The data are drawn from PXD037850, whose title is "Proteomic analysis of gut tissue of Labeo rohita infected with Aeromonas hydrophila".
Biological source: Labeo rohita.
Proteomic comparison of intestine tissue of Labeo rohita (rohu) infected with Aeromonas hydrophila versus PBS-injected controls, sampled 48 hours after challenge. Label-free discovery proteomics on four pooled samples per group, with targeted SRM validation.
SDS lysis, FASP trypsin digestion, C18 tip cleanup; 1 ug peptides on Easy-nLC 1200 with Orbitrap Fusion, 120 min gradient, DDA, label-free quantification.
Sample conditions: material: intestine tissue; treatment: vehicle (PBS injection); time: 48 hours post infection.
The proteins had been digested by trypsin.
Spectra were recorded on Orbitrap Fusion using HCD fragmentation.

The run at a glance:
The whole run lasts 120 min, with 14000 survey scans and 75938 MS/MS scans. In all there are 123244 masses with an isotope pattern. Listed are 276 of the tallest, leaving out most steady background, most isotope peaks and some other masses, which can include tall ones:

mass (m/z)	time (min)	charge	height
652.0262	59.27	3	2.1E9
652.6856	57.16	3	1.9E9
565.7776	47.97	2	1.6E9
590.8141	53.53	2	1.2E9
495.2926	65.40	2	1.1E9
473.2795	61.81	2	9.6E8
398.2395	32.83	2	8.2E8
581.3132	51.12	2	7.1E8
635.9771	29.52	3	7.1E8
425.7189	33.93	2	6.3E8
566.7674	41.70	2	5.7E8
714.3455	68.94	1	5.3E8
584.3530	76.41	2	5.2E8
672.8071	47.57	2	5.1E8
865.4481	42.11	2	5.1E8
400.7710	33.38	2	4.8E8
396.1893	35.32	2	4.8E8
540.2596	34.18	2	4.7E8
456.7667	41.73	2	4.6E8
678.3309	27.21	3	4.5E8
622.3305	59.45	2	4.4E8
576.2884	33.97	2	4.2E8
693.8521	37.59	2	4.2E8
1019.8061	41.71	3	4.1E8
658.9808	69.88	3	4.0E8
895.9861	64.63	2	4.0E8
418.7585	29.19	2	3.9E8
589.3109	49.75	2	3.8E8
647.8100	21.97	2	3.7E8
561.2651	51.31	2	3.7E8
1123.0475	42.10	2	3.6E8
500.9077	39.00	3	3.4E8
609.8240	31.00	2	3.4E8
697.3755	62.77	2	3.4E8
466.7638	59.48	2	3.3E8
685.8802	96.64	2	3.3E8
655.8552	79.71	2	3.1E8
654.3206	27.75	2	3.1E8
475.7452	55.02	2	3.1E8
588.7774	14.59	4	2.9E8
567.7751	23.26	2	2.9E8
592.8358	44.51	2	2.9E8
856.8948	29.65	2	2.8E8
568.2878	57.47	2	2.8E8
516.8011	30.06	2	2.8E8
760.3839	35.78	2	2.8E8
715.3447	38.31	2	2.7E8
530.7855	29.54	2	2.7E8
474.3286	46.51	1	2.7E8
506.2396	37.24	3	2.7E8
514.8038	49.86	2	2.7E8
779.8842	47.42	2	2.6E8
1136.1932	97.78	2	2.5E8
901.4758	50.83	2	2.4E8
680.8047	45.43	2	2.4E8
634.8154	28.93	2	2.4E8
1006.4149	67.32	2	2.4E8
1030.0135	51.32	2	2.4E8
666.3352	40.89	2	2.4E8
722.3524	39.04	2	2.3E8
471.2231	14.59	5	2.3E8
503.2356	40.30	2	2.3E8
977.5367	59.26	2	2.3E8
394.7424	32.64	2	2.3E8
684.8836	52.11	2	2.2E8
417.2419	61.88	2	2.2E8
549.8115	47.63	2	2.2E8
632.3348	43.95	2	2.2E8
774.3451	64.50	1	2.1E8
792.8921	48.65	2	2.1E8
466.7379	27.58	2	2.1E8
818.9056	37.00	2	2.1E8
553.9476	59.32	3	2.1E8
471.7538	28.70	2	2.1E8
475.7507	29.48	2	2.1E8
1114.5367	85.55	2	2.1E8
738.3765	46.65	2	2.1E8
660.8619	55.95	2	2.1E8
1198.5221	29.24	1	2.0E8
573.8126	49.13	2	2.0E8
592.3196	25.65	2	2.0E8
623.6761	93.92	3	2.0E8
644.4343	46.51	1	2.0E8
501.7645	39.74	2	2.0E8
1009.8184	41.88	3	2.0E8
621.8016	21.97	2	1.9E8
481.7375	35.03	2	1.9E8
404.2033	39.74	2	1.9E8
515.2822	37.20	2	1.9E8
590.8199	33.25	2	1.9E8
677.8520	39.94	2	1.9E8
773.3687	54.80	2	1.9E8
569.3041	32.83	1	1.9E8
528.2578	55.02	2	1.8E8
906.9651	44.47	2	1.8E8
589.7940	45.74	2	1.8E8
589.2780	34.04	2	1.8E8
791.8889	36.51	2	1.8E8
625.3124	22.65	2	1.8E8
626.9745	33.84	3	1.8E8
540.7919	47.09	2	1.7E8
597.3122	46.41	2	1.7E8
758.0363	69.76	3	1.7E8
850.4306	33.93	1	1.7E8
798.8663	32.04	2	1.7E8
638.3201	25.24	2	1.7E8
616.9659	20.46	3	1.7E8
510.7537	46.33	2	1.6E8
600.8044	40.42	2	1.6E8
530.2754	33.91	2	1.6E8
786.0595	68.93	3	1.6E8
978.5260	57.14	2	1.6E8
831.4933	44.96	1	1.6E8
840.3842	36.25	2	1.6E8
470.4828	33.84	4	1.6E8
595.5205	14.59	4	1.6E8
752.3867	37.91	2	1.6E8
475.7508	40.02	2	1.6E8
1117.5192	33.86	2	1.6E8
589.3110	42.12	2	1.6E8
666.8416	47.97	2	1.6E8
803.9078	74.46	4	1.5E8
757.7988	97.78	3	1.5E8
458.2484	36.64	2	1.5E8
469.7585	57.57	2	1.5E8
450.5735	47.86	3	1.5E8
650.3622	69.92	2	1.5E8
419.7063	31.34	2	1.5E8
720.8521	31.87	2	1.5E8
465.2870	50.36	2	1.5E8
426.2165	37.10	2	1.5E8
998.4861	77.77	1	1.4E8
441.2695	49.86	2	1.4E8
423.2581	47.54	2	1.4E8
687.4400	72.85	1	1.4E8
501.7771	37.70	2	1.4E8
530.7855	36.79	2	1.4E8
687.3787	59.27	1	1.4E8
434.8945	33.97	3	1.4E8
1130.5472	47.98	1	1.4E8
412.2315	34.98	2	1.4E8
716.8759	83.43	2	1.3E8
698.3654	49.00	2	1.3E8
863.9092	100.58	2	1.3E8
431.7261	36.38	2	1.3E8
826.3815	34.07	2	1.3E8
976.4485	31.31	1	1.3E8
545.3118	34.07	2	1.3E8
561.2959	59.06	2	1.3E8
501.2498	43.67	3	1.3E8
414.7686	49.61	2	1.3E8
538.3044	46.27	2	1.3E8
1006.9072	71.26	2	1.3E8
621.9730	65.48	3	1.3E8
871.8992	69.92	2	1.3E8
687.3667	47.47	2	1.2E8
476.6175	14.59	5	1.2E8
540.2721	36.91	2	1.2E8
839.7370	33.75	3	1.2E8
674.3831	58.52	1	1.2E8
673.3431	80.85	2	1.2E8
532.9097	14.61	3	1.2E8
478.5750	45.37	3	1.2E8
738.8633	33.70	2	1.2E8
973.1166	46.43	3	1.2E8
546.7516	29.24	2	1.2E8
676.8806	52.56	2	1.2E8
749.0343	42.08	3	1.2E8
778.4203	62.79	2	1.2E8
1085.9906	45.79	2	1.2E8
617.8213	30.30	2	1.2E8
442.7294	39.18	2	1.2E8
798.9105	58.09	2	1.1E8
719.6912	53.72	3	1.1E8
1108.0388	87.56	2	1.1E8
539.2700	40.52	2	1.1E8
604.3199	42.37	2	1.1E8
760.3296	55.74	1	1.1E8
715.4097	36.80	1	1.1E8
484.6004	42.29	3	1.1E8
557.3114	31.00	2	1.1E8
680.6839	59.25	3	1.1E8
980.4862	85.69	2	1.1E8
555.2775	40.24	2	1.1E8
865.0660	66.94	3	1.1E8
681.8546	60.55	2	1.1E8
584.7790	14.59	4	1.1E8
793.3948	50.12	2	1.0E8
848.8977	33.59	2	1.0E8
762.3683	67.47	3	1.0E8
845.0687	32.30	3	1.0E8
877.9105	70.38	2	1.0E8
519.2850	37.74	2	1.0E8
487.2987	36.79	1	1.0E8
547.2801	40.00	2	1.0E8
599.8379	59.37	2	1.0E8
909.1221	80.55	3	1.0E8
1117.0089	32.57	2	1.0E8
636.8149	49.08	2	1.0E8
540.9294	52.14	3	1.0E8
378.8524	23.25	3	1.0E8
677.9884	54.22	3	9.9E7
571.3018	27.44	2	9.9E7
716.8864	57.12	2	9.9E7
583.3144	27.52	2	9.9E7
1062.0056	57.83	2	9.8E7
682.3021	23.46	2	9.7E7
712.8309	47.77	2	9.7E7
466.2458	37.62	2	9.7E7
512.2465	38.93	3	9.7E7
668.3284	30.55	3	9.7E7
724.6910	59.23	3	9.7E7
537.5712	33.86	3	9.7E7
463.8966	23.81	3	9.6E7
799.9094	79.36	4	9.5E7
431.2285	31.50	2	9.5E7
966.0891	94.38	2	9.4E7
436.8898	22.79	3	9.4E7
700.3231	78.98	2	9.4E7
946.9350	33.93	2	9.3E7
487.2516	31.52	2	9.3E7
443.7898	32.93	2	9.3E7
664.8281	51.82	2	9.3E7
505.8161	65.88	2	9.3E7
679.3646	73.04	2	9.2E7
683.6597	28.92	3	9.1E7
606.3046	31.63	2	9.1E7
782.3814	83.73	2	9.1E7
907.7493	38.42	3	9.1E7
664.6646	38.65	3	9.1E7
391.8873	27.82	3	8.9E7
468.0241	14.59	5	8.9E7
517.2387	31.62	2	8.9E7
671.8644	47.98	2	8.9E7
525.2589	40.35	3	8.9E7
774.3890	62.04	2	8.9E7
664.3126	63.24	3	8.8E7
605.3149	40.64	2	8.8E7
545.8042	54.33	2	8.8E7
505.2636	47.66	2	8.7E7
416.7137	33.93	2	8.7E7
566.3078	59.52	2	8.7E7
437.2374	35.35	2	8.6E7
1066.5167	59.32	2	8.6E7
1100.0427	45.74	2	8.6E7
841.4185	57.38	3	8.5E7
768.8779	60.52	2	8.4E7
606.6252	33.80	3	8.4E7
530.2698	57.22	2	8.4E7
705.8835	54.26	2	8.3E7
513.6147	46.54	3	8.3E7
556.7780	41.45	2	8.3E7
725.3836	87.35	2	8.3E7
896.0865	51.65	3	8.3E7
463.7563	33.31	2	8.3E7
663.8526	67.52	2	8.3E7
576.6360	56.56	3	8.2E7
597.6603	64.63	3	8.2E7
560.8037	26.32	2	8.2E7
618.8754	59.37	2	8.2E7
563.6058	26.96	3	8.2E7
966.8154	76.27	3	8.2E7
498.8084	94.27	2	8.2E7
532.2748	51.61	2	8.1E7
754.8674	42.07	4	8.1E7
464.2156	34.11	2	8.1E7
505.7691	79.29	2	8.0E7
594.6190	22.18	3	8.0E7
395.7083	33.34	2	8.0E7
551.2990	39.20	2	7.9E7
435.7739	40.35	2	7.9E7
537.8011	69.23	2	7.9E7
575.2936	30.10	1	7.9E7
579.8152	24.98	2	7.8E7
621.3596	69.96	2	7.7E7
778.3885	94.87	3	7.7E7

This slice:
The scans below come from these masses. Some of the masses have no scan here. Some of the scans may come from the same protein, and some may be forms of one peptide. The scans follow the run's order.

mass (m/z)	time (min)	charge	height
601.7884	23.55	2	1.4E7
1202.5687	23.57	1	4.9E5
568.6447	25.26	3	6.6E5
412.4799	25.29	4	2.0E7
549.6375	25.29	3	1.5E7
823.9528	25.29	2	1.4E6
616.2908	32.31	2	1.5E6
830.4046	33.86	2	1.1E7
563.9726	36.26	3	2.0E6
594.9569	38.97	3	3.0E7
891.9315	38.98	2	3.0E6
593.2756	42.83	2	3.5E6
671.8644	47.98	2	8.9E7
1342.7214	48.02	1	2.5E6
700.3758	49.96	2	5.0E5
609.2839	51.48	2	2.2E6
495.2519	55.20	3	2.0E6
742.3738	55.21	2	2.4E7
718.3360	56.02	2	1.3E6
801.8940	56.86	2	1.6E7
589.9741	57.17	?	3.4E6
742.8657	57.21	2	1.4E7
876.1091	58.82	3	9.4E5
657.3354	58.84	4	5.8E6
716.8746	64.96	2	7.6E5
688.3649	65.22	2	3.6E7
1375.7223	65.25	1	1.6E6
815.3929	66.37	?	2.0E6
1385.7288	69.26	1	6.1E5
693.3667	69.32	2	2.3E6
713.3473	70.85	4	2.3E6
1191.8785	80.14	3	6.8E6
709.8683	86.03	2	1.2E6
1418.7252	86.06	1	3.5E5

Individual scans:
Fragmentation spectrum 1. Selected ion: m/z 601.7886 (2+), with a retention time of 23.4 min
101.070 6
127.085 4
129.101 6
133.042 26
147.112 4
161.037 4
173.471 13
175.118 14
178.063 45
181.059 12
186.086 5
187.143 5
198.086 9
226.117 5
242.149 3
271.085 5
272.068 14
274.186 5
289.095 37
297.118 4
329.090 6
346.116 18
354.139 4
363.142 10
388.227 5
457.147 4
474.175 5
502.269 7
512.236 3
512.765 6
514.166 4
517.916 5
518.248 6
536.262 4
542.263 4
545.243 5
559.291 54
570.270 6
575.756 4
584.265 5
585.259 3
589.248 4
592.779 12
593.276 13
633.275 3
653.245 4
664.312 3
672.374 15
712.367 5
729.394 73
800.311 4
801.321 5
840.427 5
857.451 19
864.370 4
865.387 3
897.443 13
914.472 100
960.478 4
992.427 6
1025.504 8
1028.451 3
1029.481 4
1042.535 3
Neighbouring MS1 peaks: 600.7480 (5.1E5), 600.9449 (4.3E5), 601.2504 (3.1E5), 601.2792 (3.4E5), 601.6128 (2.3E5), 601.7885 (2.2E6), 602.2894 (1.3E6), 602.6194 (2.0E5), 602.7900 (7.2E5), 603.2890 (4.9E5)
Annotation:
- y9, 914.472
- y7, 729.394
- y5, 559.291
- b2, 289.095
- a1, 133.042
- y8, 857.451
- b3, 346.116
- y6, 672.374
- y1, 175.118
- b2-NH3, 272.068
- prec-NH3++, 593.276
- y9-NH3, 897.443
- prec-H2O++, 592.779
- y10-NH3, 1025.504
- y4, 502.269
- b3-NH3, 329.090
- Q immonium, 101.070
- y2, 274.186
- y8-NH3, 840.427
- int(QG), 186.086
- y7-NH3, 712.367
- b2-H2O, 271.085
- b4, 474.175
- y3, 388.227
- b5-NH3, 514.166
- b4-NH3, 457.147
- y5-NH3, 542.263
- y10, 1042.535
- b10, 1028.451
Call: C[Carbamidomethyl]QGQGLGNNVR
Certainty: 99%
Could also be: none
Source protein: Filamin-A-like isoform X2 (ROHU_022969, A0A498MUQ8)

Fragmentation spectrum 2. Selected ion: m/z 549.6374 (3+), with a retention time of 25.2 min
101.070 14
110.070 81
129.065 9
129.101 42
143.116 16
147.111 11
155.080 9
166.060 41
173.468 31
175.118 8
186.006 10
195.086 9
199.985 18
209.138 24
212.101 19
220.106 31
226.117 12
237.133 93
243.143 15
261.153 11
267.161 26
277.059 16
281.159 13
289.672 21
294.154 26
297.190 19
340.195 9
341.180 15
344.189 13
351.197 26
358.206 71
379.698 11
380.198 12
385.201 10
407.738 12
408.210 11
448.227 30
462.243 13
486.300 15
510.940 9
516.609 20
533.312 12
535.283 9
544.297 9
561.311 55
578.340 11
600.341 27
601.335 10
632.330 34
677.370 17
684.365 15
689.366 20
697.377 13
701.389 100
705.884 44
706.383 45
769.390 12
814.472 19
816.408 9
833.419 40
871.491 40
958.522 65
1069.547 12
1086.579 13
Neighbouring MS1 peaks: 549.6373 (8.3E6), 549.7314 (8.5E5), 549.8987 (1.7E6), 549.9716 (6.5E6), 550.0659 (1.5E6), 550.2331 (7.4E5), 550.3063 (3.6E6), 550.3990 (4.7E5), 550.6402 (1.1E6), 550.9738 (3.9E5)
Annotation:
- y6, 701.389
- b2, 237.133
- H immonium, 110.070
- y3, 358.206
- y9, 958.522
- b6, 561.311
- y14++ isotope, 706.383
- y14++, 705.884
- y1-H2O, 129.101
- y8, 871.491
- b9, 833.419
- b5, 448.227
- y5, 600.341
- b3, 294.154
- y6++, 351.197
- a2, 209.138
- b7, 689.366
- y15+++, 516.609
- y7, 814.472
- int(PN), 212.101
- y13++, 677.370
- y4, 486.300
- y2-H2O, 243.143
- y6-NH3, 684.365
- y3-NH3, 341.180
- Q immonium, 101.070
- int(TNK), 344.189
- b6++, 281.159
- y10, 1086.579
- y14-NH3++, 697.377
- a6, 533.312
- y7++, 407.738
- y10-NH3, 1069.547
- b9-H2O++, 408.210
- y2, 261.153
- b8-H2O++, 379.698
- y1, 147.111
- y3-H2O, 340.195
- int(HG), 195.086
- y10-NH3++, 535.283
- int(GP), 155.080
Call: VHGPGLQSGITNKPNK
Certainty: 99%
Could also be: none
Source protein: Filamin-A-like isoform X2 (ROHU_022969, A0A498MUQ8)

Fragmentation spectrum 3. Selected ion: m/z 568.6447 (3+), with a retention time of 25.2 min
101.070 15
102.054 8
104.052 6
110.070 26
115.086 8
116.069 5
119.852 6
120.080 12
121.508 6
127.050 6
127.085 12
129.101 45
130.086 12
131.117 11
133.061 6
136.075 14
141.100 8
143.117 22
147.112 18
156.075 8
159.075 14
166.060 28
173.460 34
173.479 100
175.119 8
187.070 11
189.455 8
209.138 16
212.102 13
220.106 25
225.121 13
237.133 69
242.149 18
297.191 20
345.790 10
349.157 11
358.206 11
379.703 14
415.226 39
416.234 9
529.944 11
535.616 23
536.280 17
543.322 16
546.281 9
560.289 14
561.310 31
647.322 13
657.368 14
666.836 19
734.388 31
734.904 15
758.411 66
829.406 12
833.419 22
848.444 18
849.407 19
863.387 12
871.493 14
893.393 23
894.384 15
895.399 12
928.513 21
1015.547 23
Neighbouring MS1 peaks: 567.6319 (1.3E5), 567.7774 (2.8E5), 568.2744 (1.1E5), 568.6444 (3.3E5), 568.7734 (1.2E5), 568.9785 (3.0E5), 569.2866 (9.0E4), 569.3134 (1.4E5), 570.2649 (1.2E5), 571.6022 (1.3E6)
Relative to scan 2, this peptide measures about 57.02 Da heavier. Recurring here: that scan's b2, b6, b9, y1 and y3. Shifted by that mass: scan 2's y4 to 543.322, y5 to 657.368, y6 to 758.411, y7 to 871.493, y8 to 928.513.
Annotation:
- b2, 237.133
- y6, 758.411
- y1-H2O, 129.101
- y14++, 734.388
- b6, 561.310
- H immonium, 110.070
- y15+++, 535.616
- y9, 1015.547
- b9, 833.419
- y8, 928.513
- y1, 147.112
- a2, 209.138
- y4, 543.322
- Q immonium, 101.070
- b8-H2O++, 379.703
- y5, 657.368
- y7, 871.493
- int(GPG), 212.102
- y1-NH3, 130.086
- int(HGPG), 349.157
- y3, 358.206
Call: VHGPGLQSGITNK[Carbamidomethyl]PNK
Certainty: 65%
Could also be: something unlisted (35%)
Source protein: Filamin-A-like isoform X2 (ROHU_022969, A0A498MUQ8), if the peptide is right

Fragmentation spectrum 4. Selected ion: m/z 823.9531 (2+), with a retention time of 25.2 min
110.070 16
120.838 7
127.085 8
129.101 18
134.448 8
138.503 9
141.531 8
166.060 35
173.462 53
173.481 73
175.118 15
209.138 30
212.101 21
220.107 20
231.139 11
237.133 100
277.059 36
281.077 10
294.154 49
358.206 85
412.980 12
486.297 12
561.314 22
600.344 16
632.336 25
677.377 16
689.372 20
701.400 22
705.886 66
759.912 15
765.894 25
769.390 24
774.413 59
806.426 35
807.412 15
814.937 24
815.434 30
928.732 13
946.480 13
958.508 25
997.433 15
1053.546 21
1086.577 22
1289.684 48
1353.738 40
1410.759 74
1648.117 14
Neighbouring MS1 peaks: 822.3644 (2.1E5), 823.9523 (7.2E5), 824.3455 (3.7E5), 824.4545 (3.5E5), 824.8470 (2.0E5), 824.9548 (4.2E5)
The same neutral mass as scan 2, in a different charge state and at about the same time. The peaks in common include that scan's b7, y3, y4, y5, y6, y10, y13++ and y14++.
Annotation:
- b2, 237.133
- y3, 358.206
- y14, 1410.759
- y14++, 705.886
- y15++, 774.413
- b3, 294.154
- b13, 1289.684
- y13, 1353.738
- prec-NH3++, 815.434
- a2, 209.138
- y15-NH3++, 765.894
- prec-H2O++, 814.937
- b6, 561.314
- y6, 701.400
- y10, 1086.577
- int(PN), 212.101
- b7, 689.372
- y1-H2O, 129.101
- H immonium, 110.070
- y5, 600.344
- y13++, 677.377
- y4, 486.297
Call: VHGPGLQSGITNKPNK
Certainty: 99%
Could also be: none
Source protein: Filamin-A-like isoform X2 (ROHU_022969, A0A498MUQ8)

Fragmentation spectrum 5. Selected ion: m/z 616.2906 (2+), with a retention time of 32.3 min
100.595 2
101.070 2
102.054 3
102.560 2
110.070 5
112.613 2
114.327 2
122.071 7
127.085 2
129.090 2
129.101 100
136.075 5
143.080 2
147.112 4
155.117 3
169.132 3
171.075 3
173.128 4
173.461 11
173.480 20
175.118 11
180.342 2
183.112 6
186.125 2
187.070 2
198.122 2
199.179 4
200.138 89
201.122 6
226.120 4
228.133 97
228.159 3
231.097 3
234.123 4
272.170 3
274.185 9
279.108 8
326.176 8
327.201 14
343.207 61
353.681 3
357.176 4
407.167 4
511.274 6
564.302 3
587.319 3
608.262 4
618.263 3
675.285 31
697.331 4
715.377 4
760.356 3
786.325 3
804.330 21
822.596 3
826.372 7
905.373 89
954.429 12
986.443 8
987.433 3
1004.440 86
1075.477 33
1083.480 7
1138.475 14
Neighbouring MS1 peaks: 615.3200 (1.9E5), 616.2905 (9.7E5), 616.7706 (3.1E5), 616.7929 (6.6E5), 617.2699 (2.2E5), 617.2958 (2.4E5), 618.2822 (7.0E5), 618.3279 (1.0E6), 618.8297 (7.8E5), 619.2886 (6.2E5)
Annotation:
- a1, 129.101
- b2, 228.133
- y8, 905.373
- a2, 200.138
- y9, 1004.440
- y3, 343.207
- y10, 1075.477
- y6, 675.285
- y7, 804.330
- b3, 327.201
- y1, 175.118
- int(VT), 201.122
- int(VT-H2O), 183.112
- int(VT-CO), 173.128
- E immonium, 102.054
- int(TE), 231.097
- y5, 618.263
- int(EG), 187.070
Call: [Carbamidomethyl]-VAVTEGC[Carbamidomethyl]DPAR
Certainty: 85%
Could also be: something unlisted (15%)
Source protein: Filamin-A-like isoform X2 (ROHU_022969, A0A498MUQ8)

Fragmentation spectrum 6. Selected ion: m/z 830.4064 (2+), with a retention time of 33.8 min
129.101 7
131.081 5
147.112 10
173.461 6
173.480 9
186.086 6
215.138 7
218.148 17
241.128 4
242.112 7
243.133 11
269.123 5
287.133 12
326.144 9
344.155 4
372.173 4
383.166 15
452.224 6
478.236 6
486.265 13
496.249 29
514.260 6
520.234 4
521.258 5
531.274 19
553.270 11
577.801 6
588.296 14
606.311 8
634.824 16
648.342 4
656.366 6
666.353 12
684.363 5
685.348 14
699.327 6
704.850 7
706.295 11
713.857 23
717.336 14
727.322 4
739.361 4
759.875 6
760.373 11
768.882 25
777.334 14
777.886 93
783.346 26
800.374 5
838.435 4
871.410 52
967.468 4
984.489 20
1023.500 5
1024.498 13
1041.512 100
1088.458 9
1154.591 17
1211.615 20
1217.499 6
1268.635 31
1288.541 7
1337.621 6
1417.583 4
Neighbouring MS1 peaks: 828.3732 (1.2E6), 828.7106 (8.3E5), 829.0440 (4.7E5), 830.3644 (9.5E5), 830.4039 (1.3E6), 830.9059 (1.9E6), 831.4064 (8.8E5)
Annotation: none made
Call: unassigned

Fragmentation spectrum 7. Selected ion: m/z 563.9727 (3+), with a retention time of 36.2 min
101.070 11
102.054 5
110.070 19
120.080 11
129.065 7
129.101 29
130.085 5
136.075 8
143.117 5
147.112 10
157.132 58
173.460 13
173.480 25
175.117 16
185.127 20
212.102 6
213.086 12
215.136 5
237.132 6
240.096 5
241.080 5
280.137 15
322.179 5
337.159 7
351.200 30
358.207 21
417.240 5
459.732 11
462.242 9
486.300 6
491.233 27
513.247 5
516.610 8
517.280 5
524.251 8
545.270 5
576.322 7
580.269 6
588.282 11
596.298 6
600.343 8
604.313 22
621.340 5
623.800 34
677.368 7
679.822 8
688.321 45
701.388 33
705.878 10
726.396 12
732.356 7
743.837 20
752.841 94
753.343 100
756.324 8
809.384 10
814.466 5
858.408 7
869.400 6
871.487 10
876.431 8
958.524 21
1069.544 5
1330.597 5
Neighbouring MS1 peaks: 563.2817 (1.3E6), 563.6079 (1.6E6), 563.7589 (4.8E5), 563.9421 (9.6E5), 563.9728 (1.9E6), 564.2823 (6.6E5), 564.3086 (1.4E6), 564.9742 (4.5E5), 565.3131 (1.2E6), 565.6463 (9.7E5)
Compared with scan 4, the neutral mass is about 43.00 Da heavier. Recurring here: that scan's y3, y4, y5, y6, y13++ and y14++. Moved by the same mass: scan 4's b2 to 280.137, b3 to 337.159, b6 to 604.313.
Annotation:
- y6, 701.388
- y6++, 351.200
- y1-H2O, 129.101
- b5, 491.233
- b6, 604.313
- y9, 958.524
- y3, 358.207
- H immonium, 110.070
- b2, 280.137
- Q immonium, 101.070
- y8, 871.487
- y14++, 705.878
- y1, 147.112
- b9, 876.431
- y15+++, 516.610
- y5, 600.343
- b3, 337.159
- y13++, 677.368
- a6, 576.322
- b9-H2O, 858.408
- int(GPG), 212.102
- y4, 486.300
- y1-NH3, 130.085
- y7, 814.466
- y10-NH3, 1069.544
Call: [Carbamyl]-VHGPGLQSGITNKPNK
Certainty: 85%
Could also be: something unlisted (15%)
Source protein: Filamin-A-like isoform X2 (ROHU_022969, A0A498MUQ8)

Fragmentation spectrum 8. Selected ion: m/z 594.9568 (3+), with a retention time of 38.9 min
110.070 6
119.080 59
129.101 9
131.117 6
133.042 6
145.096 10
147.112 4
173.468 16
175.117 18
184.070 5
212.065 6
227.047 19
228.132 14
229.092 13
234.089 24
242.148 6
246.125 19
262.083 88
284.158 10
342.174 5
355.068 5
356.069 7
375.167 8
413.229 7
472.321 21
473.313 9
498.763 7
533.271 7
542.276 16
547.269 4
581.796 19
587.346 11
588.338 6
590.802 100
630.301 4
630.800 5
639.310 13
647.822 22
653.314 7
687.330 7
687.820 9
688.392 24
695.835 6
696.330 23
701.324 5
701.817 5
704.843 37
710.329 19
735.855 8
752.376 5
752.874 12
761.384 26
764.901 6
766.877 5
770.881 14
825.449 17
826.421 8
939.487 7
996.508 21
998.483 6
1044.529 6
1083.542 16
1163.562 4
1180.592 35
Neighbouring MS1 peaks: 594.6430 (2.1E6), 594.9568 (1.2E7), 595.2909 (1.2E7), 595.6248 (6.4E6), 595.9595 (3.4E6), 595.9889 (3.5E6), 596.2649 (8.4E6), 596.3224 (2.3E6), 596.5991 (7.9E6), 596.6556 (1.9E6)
Annotation:
- y11++, 590.802
- b2, 262.083
- y13++, 704.843
- y11, 1180.592
- y14++, 761.384
- a2, 234.089
- y6, 688.392
- y13-NH3++, 696.330
- y12++, 647.822
- y4, 472.321
- y9, 996.508
- y11-H2O++, 581.796
- y1, 175.117
- y7, 825.449
- y10, 1083.542
- y10++, 542.276
- int(IN), 228.132
- y12-NH3++, 639.310
- int(NN), 229.092
- y14-NH3++, 752.874
- y5, 587.346
- b3, 375.167
- y9++, 498.763
- y8, 939.487
- y10-H2O++, 533.271
- y7++, 413.229
- C(cam) immonium, 133.042
- H immonium, 110.070
- y13-H2O++, 695.835
- y14-H2O++, 752.376
- int(INN), 342.174
- y11-NH3, 1163.562
Call: TC[Carbamidomethyl]INNPSGNHTDALIR
Certainty: 99%
Could also be: none
Source protein: Filamin-A-like isoform X2 (ROHU_022969, A0A498MUQ8)

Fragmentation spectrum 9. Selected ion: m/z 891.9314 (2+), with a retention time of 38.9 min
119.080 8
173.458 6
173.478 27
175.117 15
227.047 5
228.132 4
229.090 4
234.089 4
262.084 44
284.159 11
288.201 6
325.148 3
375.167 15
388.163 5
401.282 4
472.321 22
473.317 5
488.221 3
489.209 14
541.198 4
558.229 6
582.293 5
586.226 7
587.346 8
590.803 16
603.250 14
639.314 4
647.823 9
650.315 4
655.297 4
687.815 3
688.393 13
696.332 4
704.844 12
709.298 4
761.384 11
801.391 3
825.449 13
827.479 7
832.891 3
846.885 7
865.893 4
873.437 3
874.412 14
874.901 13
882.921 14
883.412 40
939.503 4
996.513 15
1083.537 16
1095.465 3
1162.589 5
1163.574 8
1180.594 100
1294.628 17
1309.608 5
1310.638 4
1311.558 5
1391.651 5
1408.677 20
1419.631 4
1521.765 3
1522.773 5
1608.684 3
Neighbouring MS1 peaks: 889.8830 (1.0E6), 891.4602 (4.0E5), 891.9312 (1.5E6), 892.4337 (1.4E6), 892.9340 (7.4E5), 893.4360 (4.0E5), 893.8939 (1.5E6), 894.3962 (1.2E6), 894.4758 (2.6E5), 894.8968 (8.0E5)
The same neutral mass as scan 8, in a different charge state and at about the same time. Recurring here: that scan's y8, y9, y10, y11, y11++, y12++, y13++ and y14++.
Annotation:
- y11, 1180.594
- b2, 262.084
- prec-NH3++, 883.412
- y4, 472.321
- y13, 1408.677
- y12, 1294.628
- y10, 1083.537
- y11++, 590.803
- y9, 996.513
- y1, 175.117
- b3, 375.167
- prec-H2O++, 882.921
- b4, 489.209
- b5, 603.250
- y7, 825.449
- y6, 688.393
- y13++, 704.844
- y14++, 761.384
- y12++, 647.823
- y11-NH3, 1163.574
- y5, 587.346
- b5-NH3, 586.226
- y2, 288.201
- int(C[Carbamidomethyl]IN), 388.163
- y11-H2O, 1162.589
- y13-NH3, 1391.651
- y14 isotope, 1522.773
- y11-NH3++, 582.293
- a2, 234.089
- y12-NH3++, 639.314
- int(IN), 228.132
- y13-NH3++, 696.332
- y8, 939.503
- y3, 401.282
- int(NN), 229.090
- y14, 1521.765
- b10, 1095.465
- y15-NH3++, 832.891
Call: TC[Carbamidomethyl]INNPSGNHTDALIR
Certainty: 99%
Could also be: none
Source protein: Filamin-A-like isoform X2 (ROHU_022969, A0A498MUQ8)

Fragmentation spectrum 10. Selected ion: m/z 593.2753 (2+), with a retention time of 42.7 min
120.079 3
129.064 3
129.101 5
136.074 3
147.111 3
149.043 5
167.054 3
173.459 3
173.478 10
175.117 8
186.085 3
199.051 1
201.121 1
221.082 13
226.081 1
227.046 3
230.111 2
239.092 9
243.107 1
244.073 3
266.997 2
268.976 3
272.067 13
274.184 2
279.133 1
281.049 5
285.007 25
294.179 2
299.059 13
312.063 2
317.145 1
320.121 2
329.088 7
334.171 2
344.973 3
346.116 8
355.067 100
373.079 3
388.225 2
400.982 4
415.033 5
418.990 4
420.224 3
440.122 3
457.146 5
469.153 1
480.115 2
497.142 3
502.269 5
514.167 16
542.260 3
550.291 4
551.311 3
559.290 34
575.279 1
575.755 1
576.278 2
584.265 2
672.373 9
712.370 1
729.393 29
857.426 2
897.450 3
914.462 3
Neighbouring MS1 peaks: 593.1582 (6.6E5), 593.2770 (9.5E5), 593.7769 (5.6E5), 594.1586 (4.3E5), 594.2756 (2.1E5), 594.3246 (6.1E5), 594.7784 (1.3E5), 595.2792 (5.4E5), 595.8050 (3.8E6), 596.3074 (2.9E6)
Relative to scan 1, the neutral mass is about 17.03 Da lighter. Recurring here: that scan's y1, y2, y3, y4, y5, y6 and y7. Moved by the same mass: scan 1's b2 to 272.067, b3 to 329.088, b4 to 457.146.
Annotation:
- y5, 559.290
- y7, 729.393
- b5, 514.167
- b2, 272.067
- y6, 672.373
- y1, 175.117
- b3, 329.088
- y4, 502.269
- b4, 457.146
- b5-NH3, 497.142
- y5-NH3, 542.260
- y9-NH3, 897.450
- a2, 244.073
- b4-NH3, 440.122
- y2, 274.184
- prec-H2O++, 584.265
- y3, 388.225
- b3-NH3, 312.063
- y7-NH3, 712.370
- int(GQG), 243.107
Call: C[Carbamidomethyl]Q[Ammonia-loss]GQGLGNNVR
Certainty: 65%
Could also be: C[Carbamidomethyl]QGQ[Ammonia-loss]GLGNNVR (5%); something unlisted (30%)
Source protein: Filamin-A-like isoform X2 (ROHU_022969, A0A498MUQ8), if the peptide is right

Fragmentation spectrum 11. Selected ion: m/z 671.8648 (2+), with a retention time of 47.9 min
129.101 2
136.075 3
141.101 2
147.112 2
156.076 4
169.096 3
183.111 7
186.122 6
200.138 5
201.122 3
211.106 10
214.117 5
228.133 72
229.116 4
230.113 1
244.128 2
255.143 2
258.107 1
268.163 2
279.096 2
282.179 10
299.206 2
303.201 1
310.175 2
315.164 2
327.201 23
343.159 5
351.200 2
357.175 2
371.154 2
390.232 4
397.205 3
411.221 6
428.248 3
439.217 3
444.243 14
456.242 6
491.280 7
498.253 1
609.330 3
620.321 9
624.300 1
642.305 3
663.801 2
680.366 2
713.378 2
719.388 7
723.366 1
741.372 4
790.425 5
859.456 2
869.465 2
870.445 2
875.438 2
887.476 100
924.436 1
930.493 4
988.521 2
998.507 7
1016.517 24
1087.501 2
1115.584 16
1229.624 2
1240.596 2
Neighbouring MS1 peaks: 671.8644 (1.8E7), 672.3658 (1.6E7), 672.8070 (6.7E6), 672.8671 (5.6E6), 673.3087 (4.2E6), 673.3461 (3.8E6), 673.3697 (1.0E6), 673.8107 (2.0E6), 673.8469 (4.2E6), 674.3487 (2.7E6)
Annotation:
- y9, 887.476
- b2, 228.133
- y10, 1016.517
- b3, 327.201
- y11, 1115.584
- y9++, 444.243
- b2-NH3, 211.106
- y6, 620.321
- y5, 491.280
- y10-H2O, 998.507
- y7, 719.388
- int(NV-CO), 186.122
- b4, 456.242
- y8, 790.425
- int(NV), 214.117
- int(NVE), 343.159
- a2, 200.138
- int(VE), 229.116
- y4, 390.232
- a4, 428.248
- int(PA), 169.096
- int(VE-CO), 201.122
- int(VEPA), 397.205
- b4-NH3, 439.217
- y9-H2O, 869.465
- y12, 1229.624
- int(PA-CO), 141.101
- y9-NH3, 870.445
- b3-NH3, 310.175
- int(PAV), 268.163
- y1, 147.112
- a3, 299.206
- y1-H2O, 129.101
- int(SGV), 244.128
- int(PAVET), 498.253
- y3, 303.201
Call: LNVEPAVETSGVK
Certainty: 99%
Could also be: none
Source protein: Filamin-A-like isoform X2 (ROHU_022969, A0A498MUQ8)

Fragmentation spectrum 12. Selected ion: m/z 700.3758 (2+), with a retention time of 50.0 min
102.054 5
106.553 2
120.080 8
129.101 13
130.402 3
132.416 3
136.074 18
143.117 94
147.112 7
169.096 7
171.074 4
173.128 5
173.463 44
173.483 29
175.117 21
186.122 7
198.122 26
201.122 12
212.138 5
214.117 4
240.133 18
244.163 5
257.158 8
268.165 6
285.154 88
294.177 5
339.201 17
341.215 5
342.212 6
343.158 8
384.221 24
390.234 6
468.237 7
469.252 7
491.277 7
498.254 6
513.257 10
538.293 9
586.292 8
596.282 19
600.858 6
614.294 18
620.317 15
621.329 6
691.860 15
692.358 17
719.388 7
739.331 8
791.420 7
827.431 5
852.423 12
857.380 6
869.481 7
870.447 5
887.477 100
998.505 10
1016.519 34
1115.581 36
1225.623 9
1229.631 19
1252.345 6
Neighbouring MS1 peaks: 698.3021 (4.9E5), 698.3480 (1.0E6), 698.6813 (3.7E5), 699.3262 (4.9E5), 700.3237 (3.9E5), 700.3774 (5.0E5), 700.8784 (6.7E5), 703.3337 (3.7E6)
Against scan 11, this peptide measures about 57.02 Da heavier. Shared peaks include scan 11's y4, y5, y6, y7, y9, y10, y11 and y12. Moved by the same mass: that scan's b2 to 285.154, b3 to 384.221, b4 to 513.257.
Annotation:
- y9, 887.477
- a1, 143.117
- b2, 285.154
- y11, 1115.581
- y10, 1016.519
- b3, 384.221
- y12, 1229.631
- prec-NH3++ isotope, 692.358
- prec-NH3++, 691.860
- y6, 620.317
- y1-H2O, 129.101
- y10-H2O, 998.505
- b4, 513.257
- int(NVE), 343.158
- a2, 257.158
- int(PA), 169.096
- y5, 491.277
- y1, 147.112
- y7, 719.388
- int(NV-CO), 186.122
- int(PAVET), 498.254
- y4, 390.234
- int(PAV), 268.165
- y9-NH3, 870.447
- E immonium, 102.054
- int(NV), 214.117
Call: [Carbamidomethyl]-LNVEPAVETSGVK
Certainty: 80%
Could also be: something unlisted (20%)
Source protein: Filamin-A-like isoform X2 (ROHU_022969, A0A498MUQ8), if the peptide is right

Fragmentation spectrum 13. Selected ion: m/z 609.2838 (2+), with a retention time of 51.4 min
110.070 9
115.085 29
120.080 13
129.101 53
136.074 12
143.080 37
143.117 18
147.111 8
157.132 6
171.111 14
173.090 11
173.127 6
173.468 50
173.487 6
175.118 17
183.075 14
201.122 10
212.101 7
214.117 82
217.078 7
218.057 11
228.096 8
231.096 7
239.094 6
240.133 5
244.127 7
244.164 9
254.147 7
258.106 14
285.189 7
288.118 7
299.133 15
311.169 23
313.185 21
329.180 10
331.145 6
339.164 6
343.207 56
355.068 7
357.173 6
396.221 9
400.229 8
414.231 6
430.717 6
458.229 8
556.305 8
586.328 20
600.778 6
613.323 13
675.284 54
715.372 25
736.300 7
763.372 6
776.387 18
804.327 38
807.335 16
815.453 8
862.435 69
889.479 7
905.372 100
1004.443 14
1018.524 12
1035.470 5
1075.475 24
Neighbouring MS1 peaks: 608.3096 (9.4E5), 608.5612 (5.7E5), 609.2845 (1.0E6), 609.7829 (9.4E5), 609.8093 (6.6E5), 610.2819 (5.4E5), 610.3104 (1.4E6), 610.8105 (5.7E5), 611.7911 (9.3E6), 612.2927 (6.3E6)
Against scan 5, the neutral mass is about 14.01 Da lighter. The peaks in common include scan 5's y1, y3, y6, y7, y8, y9 and y10. Shifted by that mass: scan 5's b2 to 214.117, b3 to 313.185.
Annotation:
- y8, 905.372
- b2, 214.117
- y3, 343.207
- y6, 675.284
- y7, 804.327
- b1, 143.080
- a1, 115.085
- y10, 1075.475
- b3, 313.185
- int(AV-CO), 143.117
- y1, 175.118
- y9, 1004.443
- int(AV), 171.111
- int(GC[Carbamidomethyl]), 218.057
- int(VT), 201.122
- b4-H2O, 396.221
- y4, 458.229
- a3, 285.189
- int(TEG), 288.118
- int(TE), 231.096
- int(VT-CO), 173.127
- b4, 414.231
Call: [Carbamyl]-VAVTEGC[Carbamidomethyl]DPAR
Certainty: 90%
Could also be: none
Source protein: Filamin-A-like isoform X2 (ROHU_022969, A0A498MUQ8)

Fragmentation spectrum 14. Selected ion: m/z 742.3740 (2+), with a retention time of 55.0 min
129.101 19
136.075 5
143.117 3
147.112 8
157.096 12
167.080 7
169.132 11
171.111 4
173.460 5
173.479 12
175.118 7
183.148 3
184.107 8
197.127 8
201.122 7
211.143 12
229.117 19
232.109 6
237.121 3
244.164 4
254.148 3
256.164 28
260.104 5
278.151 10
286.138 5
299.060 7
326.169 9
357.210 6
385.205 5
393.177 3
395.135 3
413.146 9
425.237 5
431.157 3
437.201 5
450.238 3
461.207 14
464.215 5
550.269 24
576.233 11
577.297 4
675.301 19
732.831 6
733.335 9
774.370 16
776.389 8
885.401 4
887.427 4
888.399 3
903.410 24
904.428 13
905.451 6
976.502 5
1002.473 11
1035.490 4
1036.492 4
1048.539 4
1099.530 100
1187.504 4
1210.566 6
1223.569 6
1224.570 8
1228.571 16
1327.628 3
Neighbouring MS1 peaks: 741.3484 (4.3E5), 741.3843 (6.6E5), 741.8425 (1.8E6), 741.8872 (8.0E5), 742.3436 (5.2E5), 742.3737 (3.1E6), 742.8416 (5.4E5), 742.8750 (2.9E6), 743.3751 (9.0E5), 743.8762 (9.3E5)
Annotation:
- y10, 1099.530
- b3, 256.164
- y8, 903.410
- y10++, 550.269
- int(VE), 229.117
- y6, 675.301
- a2, 129.101
- y7, 774.370
- y11, 1228.571
- y4, 461.207
- b2, 157.096
- y9, 1002.473
- int(PV-CO), 169.132
- y5, 576.233
- int(VEP), 326.169
- int(PV), 197.127
- y1, 175.118
- int(VE-CO), 201.122
- y11-H2O, 1210.566
- a4, 357.210
- b4, 385.205
- int(VVEP), 425.237
- y8-H2O, 885.401
- y12, 1327.628
Call: GVVEPVEVVDNGDR
Certainty: 99%
Could also be: none
Source protein: Filamin-A-like isoform X2 (ROHU_022969, A0A498MUQ8)
Further peaks fit a co-eluting peptide: QMSTMQAQLADMK/2 at m/z 741.84, with y1 147.112, b2 260.104, y2 278.151, y3 393.177, y4 464.215, y5 577.297, y7 776.389, y9 1035.490, y11 1223.569

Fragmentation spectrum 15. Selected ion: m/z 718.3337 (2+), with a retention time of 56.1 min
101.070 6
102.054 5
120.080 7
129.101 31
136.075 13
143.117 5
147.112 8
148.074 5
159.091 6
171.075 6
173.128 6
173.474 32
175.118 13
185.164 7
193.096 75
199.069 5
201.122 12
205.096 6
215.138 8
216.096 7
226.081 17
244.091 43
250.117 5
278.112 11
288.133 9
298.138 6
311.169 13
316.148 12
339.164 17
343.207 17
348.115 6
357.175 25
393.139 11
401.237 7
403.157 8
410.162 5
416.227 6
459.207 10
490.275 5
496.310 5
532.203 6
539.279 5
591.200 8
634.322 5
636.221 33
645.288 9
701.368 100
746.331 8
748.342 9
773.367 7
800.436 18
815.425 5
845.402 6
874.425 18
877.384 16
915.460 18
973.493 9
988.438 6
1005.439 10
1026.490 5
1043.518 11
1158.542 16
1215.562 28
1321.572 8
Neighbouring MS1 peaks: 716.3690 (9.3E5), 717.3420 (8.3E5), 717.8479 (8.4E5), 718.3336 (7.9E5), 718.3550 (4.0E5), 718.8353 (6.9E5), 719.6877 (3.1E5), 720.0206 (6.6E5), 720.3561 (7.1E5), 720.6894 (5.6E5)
Annotation:
- y6, 701.368
- a1, 193.096
- int(DQ), 244.091
- b5, 636.221
- y11, 1215.562
- y7, 800.436
- y8, 915.460
- y3, 343.207
- y10, 1158.542
- int(VPN), 311.169
- Y immonium, 136.075
- y1, 175.118
- b3, 393.139
- y9, 1043.518
- b2, 278.112
- F immonium, 120.080
- int(DQ-CO), 216.096
- Q immonium, 101.070
- a2, 250.117
- y4, 490.275
- y9-NH3, 1026.490
Call: [Carbamidomethyl]-YGDQDVPNFPAR
Certainty: 85%
Could also be: something unlisted (15%)
Source protein: Filamin-A-like isoform X2 (ROHU_022969, A0A498MUQ8)

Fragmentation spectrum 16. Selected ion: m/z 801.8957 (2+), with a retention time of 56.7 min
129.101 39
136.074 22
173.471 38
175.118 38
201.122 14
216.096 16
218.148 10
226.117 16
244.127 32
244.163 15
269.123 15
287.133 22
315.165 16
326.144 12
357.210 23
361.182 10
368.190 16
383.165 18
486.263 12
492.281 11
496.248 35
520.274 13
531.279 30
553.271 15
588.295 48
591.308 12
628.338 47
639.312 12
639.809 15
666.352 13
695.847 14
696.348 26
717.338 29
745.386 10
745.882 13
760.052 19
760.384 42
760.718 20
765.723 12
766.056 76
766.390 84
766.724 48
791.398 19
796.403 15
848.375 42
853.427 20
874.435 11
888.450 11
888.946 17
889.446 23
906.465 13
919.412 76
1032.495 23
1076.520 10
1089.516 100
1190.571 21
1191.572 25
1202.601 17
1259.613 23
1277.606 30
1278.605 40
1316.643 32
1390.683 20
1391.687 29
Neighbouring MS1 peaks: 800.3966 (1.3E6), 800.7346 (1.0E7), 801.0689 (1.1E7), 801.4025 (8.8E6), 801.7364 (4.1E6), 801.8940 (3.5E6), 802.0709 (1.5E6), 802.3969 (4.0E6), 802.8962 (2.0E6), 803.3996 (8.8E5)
Annotation:
- y11, 1089.516
- y9, 919.412
- y6, 588.295
- y8, 848.375
- y1-H2O, 129.101
- b7-H2O, 496.248
- y14, 1316.643
- y5, 531.279
- y7, 717.338
- y13, 1259.613
- y10, 1032.495
- b4, 287.133
- b6-H2O, 383.165
- y12, 1202.601
- int(GTG), 216.096
- b4-H2O, 269.123
- b8-H2O, 553.271
- y2-NH3, 201.122
- b9-H2O, 666.352
- b5-H2O, 326.144
- y2, 218.148
Call: GAGTGGLGLAMEGPSEAK
Certainty: 99%
Could also be: none
Source protein: Filamin-A-like isoform X2 (ROHU_022969, A0A498MUQ8)

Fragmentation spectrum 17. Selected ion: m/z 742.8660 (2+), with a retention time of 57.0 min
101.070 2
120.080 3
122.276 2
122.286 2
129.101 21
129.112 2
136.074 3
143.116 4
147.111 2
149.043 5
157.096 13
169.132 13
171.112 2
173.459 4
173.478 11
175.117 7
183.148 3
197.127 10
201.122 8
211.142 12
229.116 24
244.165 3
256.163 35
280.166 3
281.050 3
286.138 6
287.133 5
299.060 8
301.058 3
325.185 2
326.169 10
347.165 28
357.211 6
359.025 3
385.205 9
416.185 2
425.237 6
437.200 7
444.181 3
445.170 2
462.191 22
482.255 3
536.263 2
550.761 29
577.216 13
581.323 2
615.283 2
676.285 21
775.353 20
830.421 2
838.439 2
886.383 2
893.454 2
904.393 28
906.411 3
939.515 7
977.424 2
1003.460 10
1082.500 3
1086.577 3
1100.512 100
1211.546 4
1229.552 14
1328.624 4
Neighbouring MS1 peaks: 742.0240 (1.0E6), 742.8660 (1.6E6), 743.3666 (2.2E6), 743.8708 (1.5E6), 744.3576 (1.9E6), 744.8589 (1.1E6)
Relative to scan 14, this peptide measures about 0.98 Da heavier. Recurring here: that scan's b2, b3, b4 and y1. Shifted by that mass: that scan's y4 to 462.191, y5 to 577.216, y6 to 676.285, y7 to 775.353, y8 to 904.393.
Annotation:
- y10, 1100.512
- b3, 256.163
- y10++, 550.761
- y3, 347.165
- y8, 904.393
- int(VE), 229.116
- y4, 462.191
- a2, 129.101
- y6, 676.285
- y7, 775.353
- y11, 1229.552
- b2, 157.096
- int(PV-CO), 169.132
- y5, 577.216
- int(PV), 197.127
- int(VEP), 326.169
- y9, 1003.460
- b4, 385.205
- int(VE-CO), 201.122
- y1, 175.117
- int(VVEP), 425.237
- a4, 357.211
- y11-H2O, 1211.546
- y12, 1328.624
- y4-H2O, 444.181
- b5, 482.255
- y10-H2O, 1082.500
- y8-H2O, 886.383
- R immonium, 129.112
- y11++, 615.283
- b6, 581.323
Call: GVVEPVEVVDN[Deamidated]GDR
Certainty: 99%
Could also be: none
Source protein: Filamin-A-like isoform X2 (ROHU_022969, A0A498MUQ8)

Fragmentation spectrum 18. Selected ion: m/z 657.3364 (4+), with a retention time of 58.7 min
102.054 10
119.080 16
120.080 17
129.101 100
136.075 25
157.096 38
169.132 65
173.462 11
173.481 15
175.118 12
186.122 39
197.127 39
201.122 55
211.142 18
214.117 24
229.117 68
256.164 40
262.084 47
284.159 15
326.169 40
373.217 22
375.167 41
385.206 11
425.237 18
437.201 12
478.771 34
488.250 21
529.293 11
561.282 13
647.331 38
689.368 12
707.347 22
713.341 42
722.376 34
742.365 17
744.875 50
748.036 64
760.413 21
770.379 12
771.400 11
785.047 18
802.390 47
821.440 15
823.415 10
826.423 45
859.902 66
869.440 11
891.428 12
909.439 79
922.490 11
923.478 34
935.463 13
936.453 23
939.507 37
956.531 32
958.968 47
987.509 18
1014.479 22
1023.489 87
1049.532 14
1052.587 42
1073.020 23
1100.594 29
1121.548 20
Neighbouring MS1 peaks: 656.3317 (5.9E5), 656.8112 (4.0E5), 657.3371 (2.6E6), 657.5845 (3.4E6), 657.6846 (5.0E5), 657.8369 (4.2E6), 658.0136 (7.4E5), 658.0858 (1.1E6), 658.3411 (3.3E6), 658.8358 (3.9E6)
Compared with scan 17, the neutral mass is about 1141.60 Da heavier. Shared peaks include that scan's b2, b3, b4 and y1. Moved by the same mass, divided by the ion's charge: scan 17's y10++ to 1121.548 (y20++ here).
Annotation:
- a2, 129.101
- y18++, 1023.489
- y16++, 909.439
- int(VE), 229.117
- y15++, 859.902
- int(PV-CO), 169.132
- y20+++, 748.036
- int(TV), 201.122
- y13++, 744.875
- y17++, 958.968
- y14++, 802.390
- int(VEP), 326.169
- b3, 256.164
- int(PV), 197.127
- b2, 157.096
- y6, 722.376
- Y immonium, 136.075
- y19++, 1073.020
- y3, 373.217
- y18-H2O++, 1014.479
- y20++, 1121.548
- int(VVEP), 425.237
- y7, 821.440
- y1, 175.118
- y8, 922.490
- b4, 385.206
- E immonium, 102.054
Call: GVVEPVEVVDN[Deamidated]GDRTHTVSYVPTR
Certainty: 98%
Could also be: none
Source protein: Filamin-A-like isoform X2 (ROHU_022969, A0A498MUQ8)

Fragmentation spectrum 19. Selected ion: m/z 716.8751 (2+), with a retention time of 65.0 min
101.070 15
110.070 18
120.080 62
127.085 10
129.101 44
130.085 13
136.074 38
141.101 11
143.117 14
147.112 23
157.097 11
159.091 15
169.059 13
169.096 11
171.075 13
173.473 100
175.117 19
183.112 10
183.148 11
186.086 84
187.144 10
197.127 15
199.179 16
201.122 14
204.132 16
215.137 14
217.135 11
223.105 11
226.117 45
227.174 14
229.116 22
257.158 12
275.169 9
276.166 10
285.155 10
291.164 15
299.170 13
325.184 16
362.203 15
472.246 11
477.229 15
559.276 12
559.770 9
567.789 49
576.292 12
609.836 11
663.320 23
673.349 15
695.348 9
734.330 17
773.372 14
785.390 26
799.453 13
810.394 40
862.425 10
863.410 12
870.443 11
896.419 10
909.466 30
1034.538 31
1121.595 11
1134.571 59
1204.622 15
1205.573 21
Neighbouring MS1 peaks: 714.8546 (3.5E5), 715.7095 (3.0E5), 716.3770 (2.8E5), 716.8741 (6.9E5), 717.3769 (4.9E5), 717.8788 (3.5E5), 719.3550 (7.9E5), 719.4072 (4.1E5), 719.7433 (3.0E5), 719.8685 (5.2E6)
Annotation: none made
Call: unidentified

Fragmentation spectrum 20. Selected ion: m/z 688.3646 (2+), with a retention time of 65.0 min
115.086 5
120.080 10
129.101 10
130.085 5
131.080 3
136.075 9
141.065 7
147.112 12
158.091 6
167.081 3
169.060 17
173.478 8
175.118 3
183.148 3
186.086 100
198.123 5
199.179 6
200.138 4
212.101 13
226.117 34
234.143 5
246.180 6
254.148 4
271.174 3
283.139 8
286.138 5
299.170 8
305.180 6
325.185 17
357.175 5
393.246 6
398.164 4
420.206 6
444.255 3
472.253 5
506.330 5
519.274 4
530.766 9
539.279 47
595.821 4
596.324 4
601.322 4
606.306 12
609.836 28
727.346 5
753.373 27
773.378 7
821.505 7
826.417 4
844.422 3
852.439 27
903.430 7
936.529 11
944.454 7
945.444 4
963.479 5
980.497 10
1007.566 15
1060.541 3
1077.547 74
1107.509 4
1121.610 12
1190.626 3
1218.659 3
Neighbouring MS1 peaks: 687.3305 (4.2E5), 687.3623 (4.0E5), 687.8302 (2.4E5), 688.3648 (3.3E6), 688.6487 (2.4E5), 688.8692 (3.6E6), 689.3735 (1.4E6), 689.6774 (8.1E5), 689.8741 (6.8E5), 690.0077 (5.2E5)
Annotation:
- b2, 186.086
- y10, 1077.547
- y10++, 539.279
- int(PQ), 226.117
- y7, 753.373
- y8, 852.439
- int(NIP), 325.185
- b2-NH3, 169.060
- y1, 147.112
- y6, 606.306
- F immonium, 120.080
- y9, 980.497
- y1-H2O, 129.101
- y10-NH3++, 530.766
- b3, 299.170
- y3, 305.180
- y4, 420.206
- a2, 158.091
- y9-NH3, 963.479
- int(PQ-CO), 198.123
- y2, 234.143
- int(PQVF), 472.253
- y1-NH3, 130.085
- int(VDA), 286.138
- y11++ isotope, 596.324
- y11++, 595.821
- y5, 519.274
- y11, 1190.626
- a3, 271.174
Call: ANIPQVFSVDASK
Certainty: 99%
Could also be: none
Source protein: Filamin-A-like isoform X2 (ROHU_022969, A0A498MUQ8)
Further peaks fit a co-eluting peptide: ASPNADTTILFVK/2 at m/z 688.88, with y2 246.180, y3 393.246, y4 506.330, y7 821.505, y8 936.529, y9 1007.566, y10 1121.610, y11 1218.659

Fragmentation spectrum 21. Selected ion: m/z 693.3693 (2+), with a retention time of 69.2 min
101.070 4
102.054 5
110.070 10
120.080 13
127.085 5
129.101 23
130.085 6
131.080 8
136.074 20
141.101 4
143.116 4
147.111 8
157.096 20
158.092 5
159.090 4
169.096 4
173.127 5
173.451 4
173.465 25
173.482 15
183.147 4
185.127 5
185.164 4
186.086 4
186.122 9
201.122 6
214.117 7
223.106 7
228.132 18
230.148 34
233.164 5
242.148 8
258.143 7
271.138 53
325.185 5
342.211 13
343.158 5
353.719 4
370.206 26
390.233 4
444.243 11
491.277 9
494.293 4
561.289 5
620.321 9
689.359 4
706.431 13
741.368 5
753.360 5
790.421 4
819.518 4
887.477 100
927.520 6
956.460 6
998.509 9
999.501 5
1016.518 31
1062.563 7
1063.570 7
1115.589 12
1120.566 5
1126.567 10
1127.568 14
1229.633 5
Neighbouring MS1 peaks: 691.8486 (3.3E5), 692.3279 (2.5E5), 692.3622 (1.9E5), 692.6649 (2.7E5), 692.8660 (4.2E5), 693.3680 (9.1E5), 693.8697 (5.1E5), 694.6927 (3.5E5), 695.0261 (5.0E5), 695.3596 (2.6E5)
Against scan 11, this peptide measures about 43.01 Da heavier. Recurring here: that scan's y5, y6, y8, y9, y9++, y10, y11 and y12. Shifted by that mass: that scan's b2 to 271.138, b3 to 370.206.
Annotation:
- y9, 887.477
- b2, 271.138
- y10, 1016.518
- b3, 370.206
- a1, 129.101
- b1, 157.096
- a3, 342.211
- y11, 1115.589
- y9++, 444.243
- int(NV-CO), 186.122
- y10-H2O, 998.509
- y6, 620.321
- y5, 491.277
- y1, 147.111
- int(NV), 214.117
- y1-NH3, 130.085
- y12, 1229.633
- y10-NH3, 999.501
- E immonium, 102.054
- int(NVE), 343.158
- y4, 390.233
- y8, 790.421
- int(PA-CO), 141.101
- int(PA), 169.096
Call: [Carbamyl]-LNVEPAVETSGVK
Certainty: 85%
Could also be: something unlisted (15%)
Source protein: Filamin-A-like isoform X2 (ROHU_022969, A0A498MUQ8)

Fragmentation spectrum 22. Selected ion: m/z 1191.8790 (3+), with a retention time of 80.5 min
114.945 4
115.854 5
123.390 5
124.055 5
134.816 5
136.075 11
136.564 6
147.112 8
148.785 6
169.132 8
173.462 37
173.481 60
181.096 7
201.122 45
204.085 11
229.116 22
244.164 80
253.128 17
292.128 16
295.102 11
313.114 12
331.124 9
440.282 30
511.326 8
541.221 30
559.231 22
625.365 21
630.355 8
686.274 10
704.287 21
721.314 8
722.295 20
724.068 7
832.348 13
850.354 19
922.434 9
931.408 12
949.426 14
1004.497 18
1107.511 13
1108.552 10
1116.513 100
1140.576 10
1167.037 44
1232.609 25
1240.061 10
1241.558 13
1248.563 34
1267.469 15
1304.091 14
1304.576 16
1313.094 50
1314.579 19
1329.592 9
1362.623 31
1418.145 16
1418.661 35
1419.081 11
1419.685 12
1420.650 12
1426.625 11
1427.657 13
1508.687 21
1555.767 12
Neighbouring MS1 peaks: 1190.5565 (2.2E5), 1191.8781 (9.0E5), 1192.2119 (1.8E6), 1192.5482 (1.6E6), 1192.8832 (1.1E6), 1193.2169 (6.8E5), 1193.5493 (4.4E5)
Annotation:
- y20++, 1116.513
- y2, 244.164
- y23++, 1313.094
- a2, 201.122
- y21++, 1167.037
- y22++, 1248.563
- y24++, 1362.623
- y4, 440.282
- b6-H2O, 541.221
- y11, 1232.609
- b2, 229.116
- b6, 559.231
- y6, 625.365
- b7-H2O, 704.287
- b7, 722.295
- b8, 850.354
- y9, 1004.497
- y25-NH3++, 1418.145
- int(YQ), 292.128
- y23-NH3++, 1304.576
- y23-H2O++, 1304.091
- b9, 949.426
- b8-H2O, 832.348
- y20-H2O++, 1107.511
- y14, 1555.767
- b9-H2O, 931.408
- Y immonium, 136.075
- y22-NH3++, 1240.061
- int(GDGT), 331.124
- y1, 147.112
- y5, 511.326
Call: DLGDGTYQVEYTPYEEGTHSVEVTYDNAPVPK
Certainty: 99%
Could also be: none
Source protein: Filamin-A-like isoform X2 (ROHU_022969, A0A498MUQ8)

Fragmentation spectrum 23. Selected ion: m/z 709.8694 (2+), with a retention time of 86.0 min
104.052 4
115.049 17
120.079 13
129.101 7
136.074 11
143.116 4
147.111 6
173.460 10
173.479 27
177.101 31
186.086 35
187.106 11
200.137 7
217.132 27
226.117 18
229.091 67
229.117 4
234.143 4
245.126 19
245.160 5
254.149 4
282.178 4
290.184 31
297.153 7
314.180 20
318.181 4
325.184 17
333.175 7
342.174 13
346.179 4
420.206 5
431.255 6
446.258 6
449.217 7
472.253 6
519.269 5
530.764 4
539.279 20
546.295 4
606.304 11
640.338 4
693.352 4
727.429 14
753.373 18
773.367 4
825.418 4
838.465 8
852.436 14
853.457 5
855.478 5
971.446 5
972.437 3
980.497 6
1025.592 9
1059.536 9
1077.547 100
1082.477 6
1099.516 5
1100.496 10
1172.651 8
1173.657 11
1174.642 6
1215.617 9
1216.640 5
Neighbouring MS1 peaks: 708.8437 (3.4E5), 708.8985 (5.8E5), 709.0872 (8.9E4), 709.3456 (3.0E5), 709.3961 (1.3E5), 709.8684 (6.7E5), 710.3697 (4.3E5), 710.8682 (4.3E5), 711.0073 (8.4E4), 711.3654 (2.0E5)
Against scan 20, this peptide measures about 43.01 Da heavier. Recurring here: scan 20's y4, y5, y6, y7, y8, y9, y10 and y10++. Moved by the same mass: scan 20's b2 to 229.091, b3 to 342.174.
Annotation:
- y10, 1077.547
- b2, 229.091
- a3, 314.180
- y10++, 539.279
- y7, 753.373
- int(PQ), 226.117
- b1, 115.049
- int(NIP), 325.184
- y8, 852.436
- b3, 342.174
- F immonium, 120.079
- y6, 606.304
- int(SV), 187.106
- y10-H2O, 1059.536
- y1-H2O, 129.101
- y1, 147.111
- int(PQVF), 472.253
- y9, 980.497
- y4, 420.206
- y5, 519.269
- y10-NH3++, 530.764
- y2, 234.143
Call: [Carbamyl]-ANIPQVFSVDASK
Certainty: 85%
Could also be: something unlisted (15%)
Source protein: Filamin-A-like isoform X2 (ROHU_022969, A0A498MUQ8)

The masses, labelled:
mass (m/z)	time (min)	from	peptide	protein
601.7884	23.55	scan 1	C[Carbamidomethyl]QGQGLGNNVR	Filamin-A-like isoform X2 (A0A498MUQ8)
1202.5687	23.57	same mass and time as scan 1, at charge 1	C[Carbamidomethyl]QGQGLGNNVR	Filamin-A-like isoform X2 (A0A498MUQ8)
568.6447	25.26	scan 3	VHGPGLQSGITNK[Carbamidomethyl]PNK (uncertain)	Filamin-A-like isoform X2 (A0A498MUQ8), if the peptide is right
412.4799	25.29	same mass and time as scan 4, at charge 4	VHGPGLQSGITNKPNK	Filamin-A-like isoform X2 (A0A498MUQ8)
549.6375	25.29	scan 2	VHGPGLQSGITNKPNK	Filamin-A-like isoform X2 (A0A498MUQ8)
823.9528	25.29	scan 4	VHGPGLQSGITNKPNK	Filamin-A-like isoform X2 (A0A498MUQ8)
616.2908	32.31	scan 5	[Carbamidomethyl]-VAVTEGC[Carbamidomethyl]DPAR	Filamin-A-like isoform X2 (A0A498MUQ8)
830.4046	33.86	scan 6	unlabelled	-
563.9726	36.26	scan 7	[Carbamyl]-VHGPGLQSGITNKPNK	Filamin-A-like isoform X2 (A0A498MUQ8)
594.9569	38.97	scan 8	TC[Carbamidomethyl]INNPSGNHTDALIR	Filamin-A-like isoform X2 (A0A498MUQ8)
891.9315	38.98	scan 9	TC[Carbamidomethyl]INNPSGNHTDALIR	Filamin-A-like isoform X2 (A0A498MUQ8)
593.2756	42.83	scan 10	C[Carbamidomethyl]Q[Ammonia-loss]GQGLGNNVR (uncertain)	Filamin-A-like isoform X2 (A0A498MUQ8), if the peptide is right
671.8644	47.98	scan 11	LNVEPAVETSGVK	Filamin-A-like isoform X2 (A0A498MUQ8)
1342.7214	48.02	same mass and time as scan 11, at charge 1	LNVEPAVETSGVK	Filamin-A-like isoform X2 (A0A498MUQ8)
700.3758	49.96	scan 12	[Carbamidomethyl]-LNVEPAVETSGVK (uncertain)	Filamin-A-like isoform X2 (A0A498MUQ8), if the peptide is right
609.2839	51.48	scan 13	[Carbamyl]-VAVTEGC[Carbamidomethyl]DPAR	Filamin-A-like isoform X2 (A0A498MUQ8)
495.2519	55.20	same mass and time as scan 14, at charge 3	GVVEPVEVVDNGDR	Filamin-A-like isoform X2 (A0A498MUQ8)
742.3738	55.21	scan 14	GVVEPVEVVDNGDR	Filamin-A-like isoform X2 (A0A498MUQ8)
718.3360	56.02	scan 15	[Carbamidomethyl]-YGDQDVPNFPAR	Filamin-A-like isoform X2 (A0A498MUQ8)
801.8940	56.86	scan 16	GAGTGGLGLAMEGPSEAK	Filamin-A-like isoform X2 (A0A498MUQ8)
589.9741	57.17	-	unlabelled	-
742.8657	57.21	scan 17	GVVEPVEVVDN[Deamidated]GDR	Filamin-A-like isoform X2 (A0A498MUQ8)
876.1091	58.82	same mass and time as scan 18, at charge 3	GVVEPVEVVDN[Deamidated]GDRTHTVSYVPTR	Filamin-A-like isoform X2 (A0A498MUQ8)
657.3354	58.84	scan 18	GVVEPVEVVDN[Deamidated]GDRTHTVSYVPTR	Filamin-A-like isoform X2 (A0A498MUQ8)
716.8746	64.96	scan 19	unlabelled	-
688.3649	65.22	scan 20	ANIPQVFSVDASK	Filamin-A-like isoform X2 (A0A498MUQ8)
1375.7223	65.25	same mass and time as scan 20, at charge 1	ANIPQVFSVDASK	Filamin-A-like isoform X2 (A0A498MUQ8)
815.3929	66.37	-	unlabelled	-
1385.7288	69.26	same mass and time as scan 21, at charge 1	[Carbamyl]-LNVEPAVETSGVK	Filamin-A-like isoform X2 (A0A498MUQ8)
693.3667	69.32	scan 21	[Carbamyl]-LNVEPAVETSGVK	Filamin-A-like isoform X2 (A0A498MUQ8)
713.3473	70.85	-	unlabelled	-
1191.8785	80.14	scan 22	DLGDGTYQVEYTPYEEGTHSVEVTYDNAPVPK	Filamin-A-like isoform X2 (A0A498MUQ8)
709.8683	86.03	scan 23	[Carbamyl]-ANIPQVFSVDASK	Filamin-A-like isoform X2 (A0A498MUQ8)
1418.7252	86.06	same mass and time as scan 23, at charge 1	[Carbamyl]-ANIPQVFSVDASK	Filamin-A-like isoform X2 (A0A498MUQ8)

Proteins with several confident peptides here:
- Scans 1, 2, 4, 5, 7, 8, 9, 11, 13, 14, 15, 16, 17, 18, 20, 21, 22 and 23: 11 peptides of Filamin-A-like isoform X2 (ROHU_022969, A0A498MUQ8). These scans cover residues 1118-1142, 1178-1225, 1230-1240, 1243-1258, 1265-1282, 1336-1359 and 1374-1397 of its 2487 residues. Scans 3, 10 and 12 may belong here too.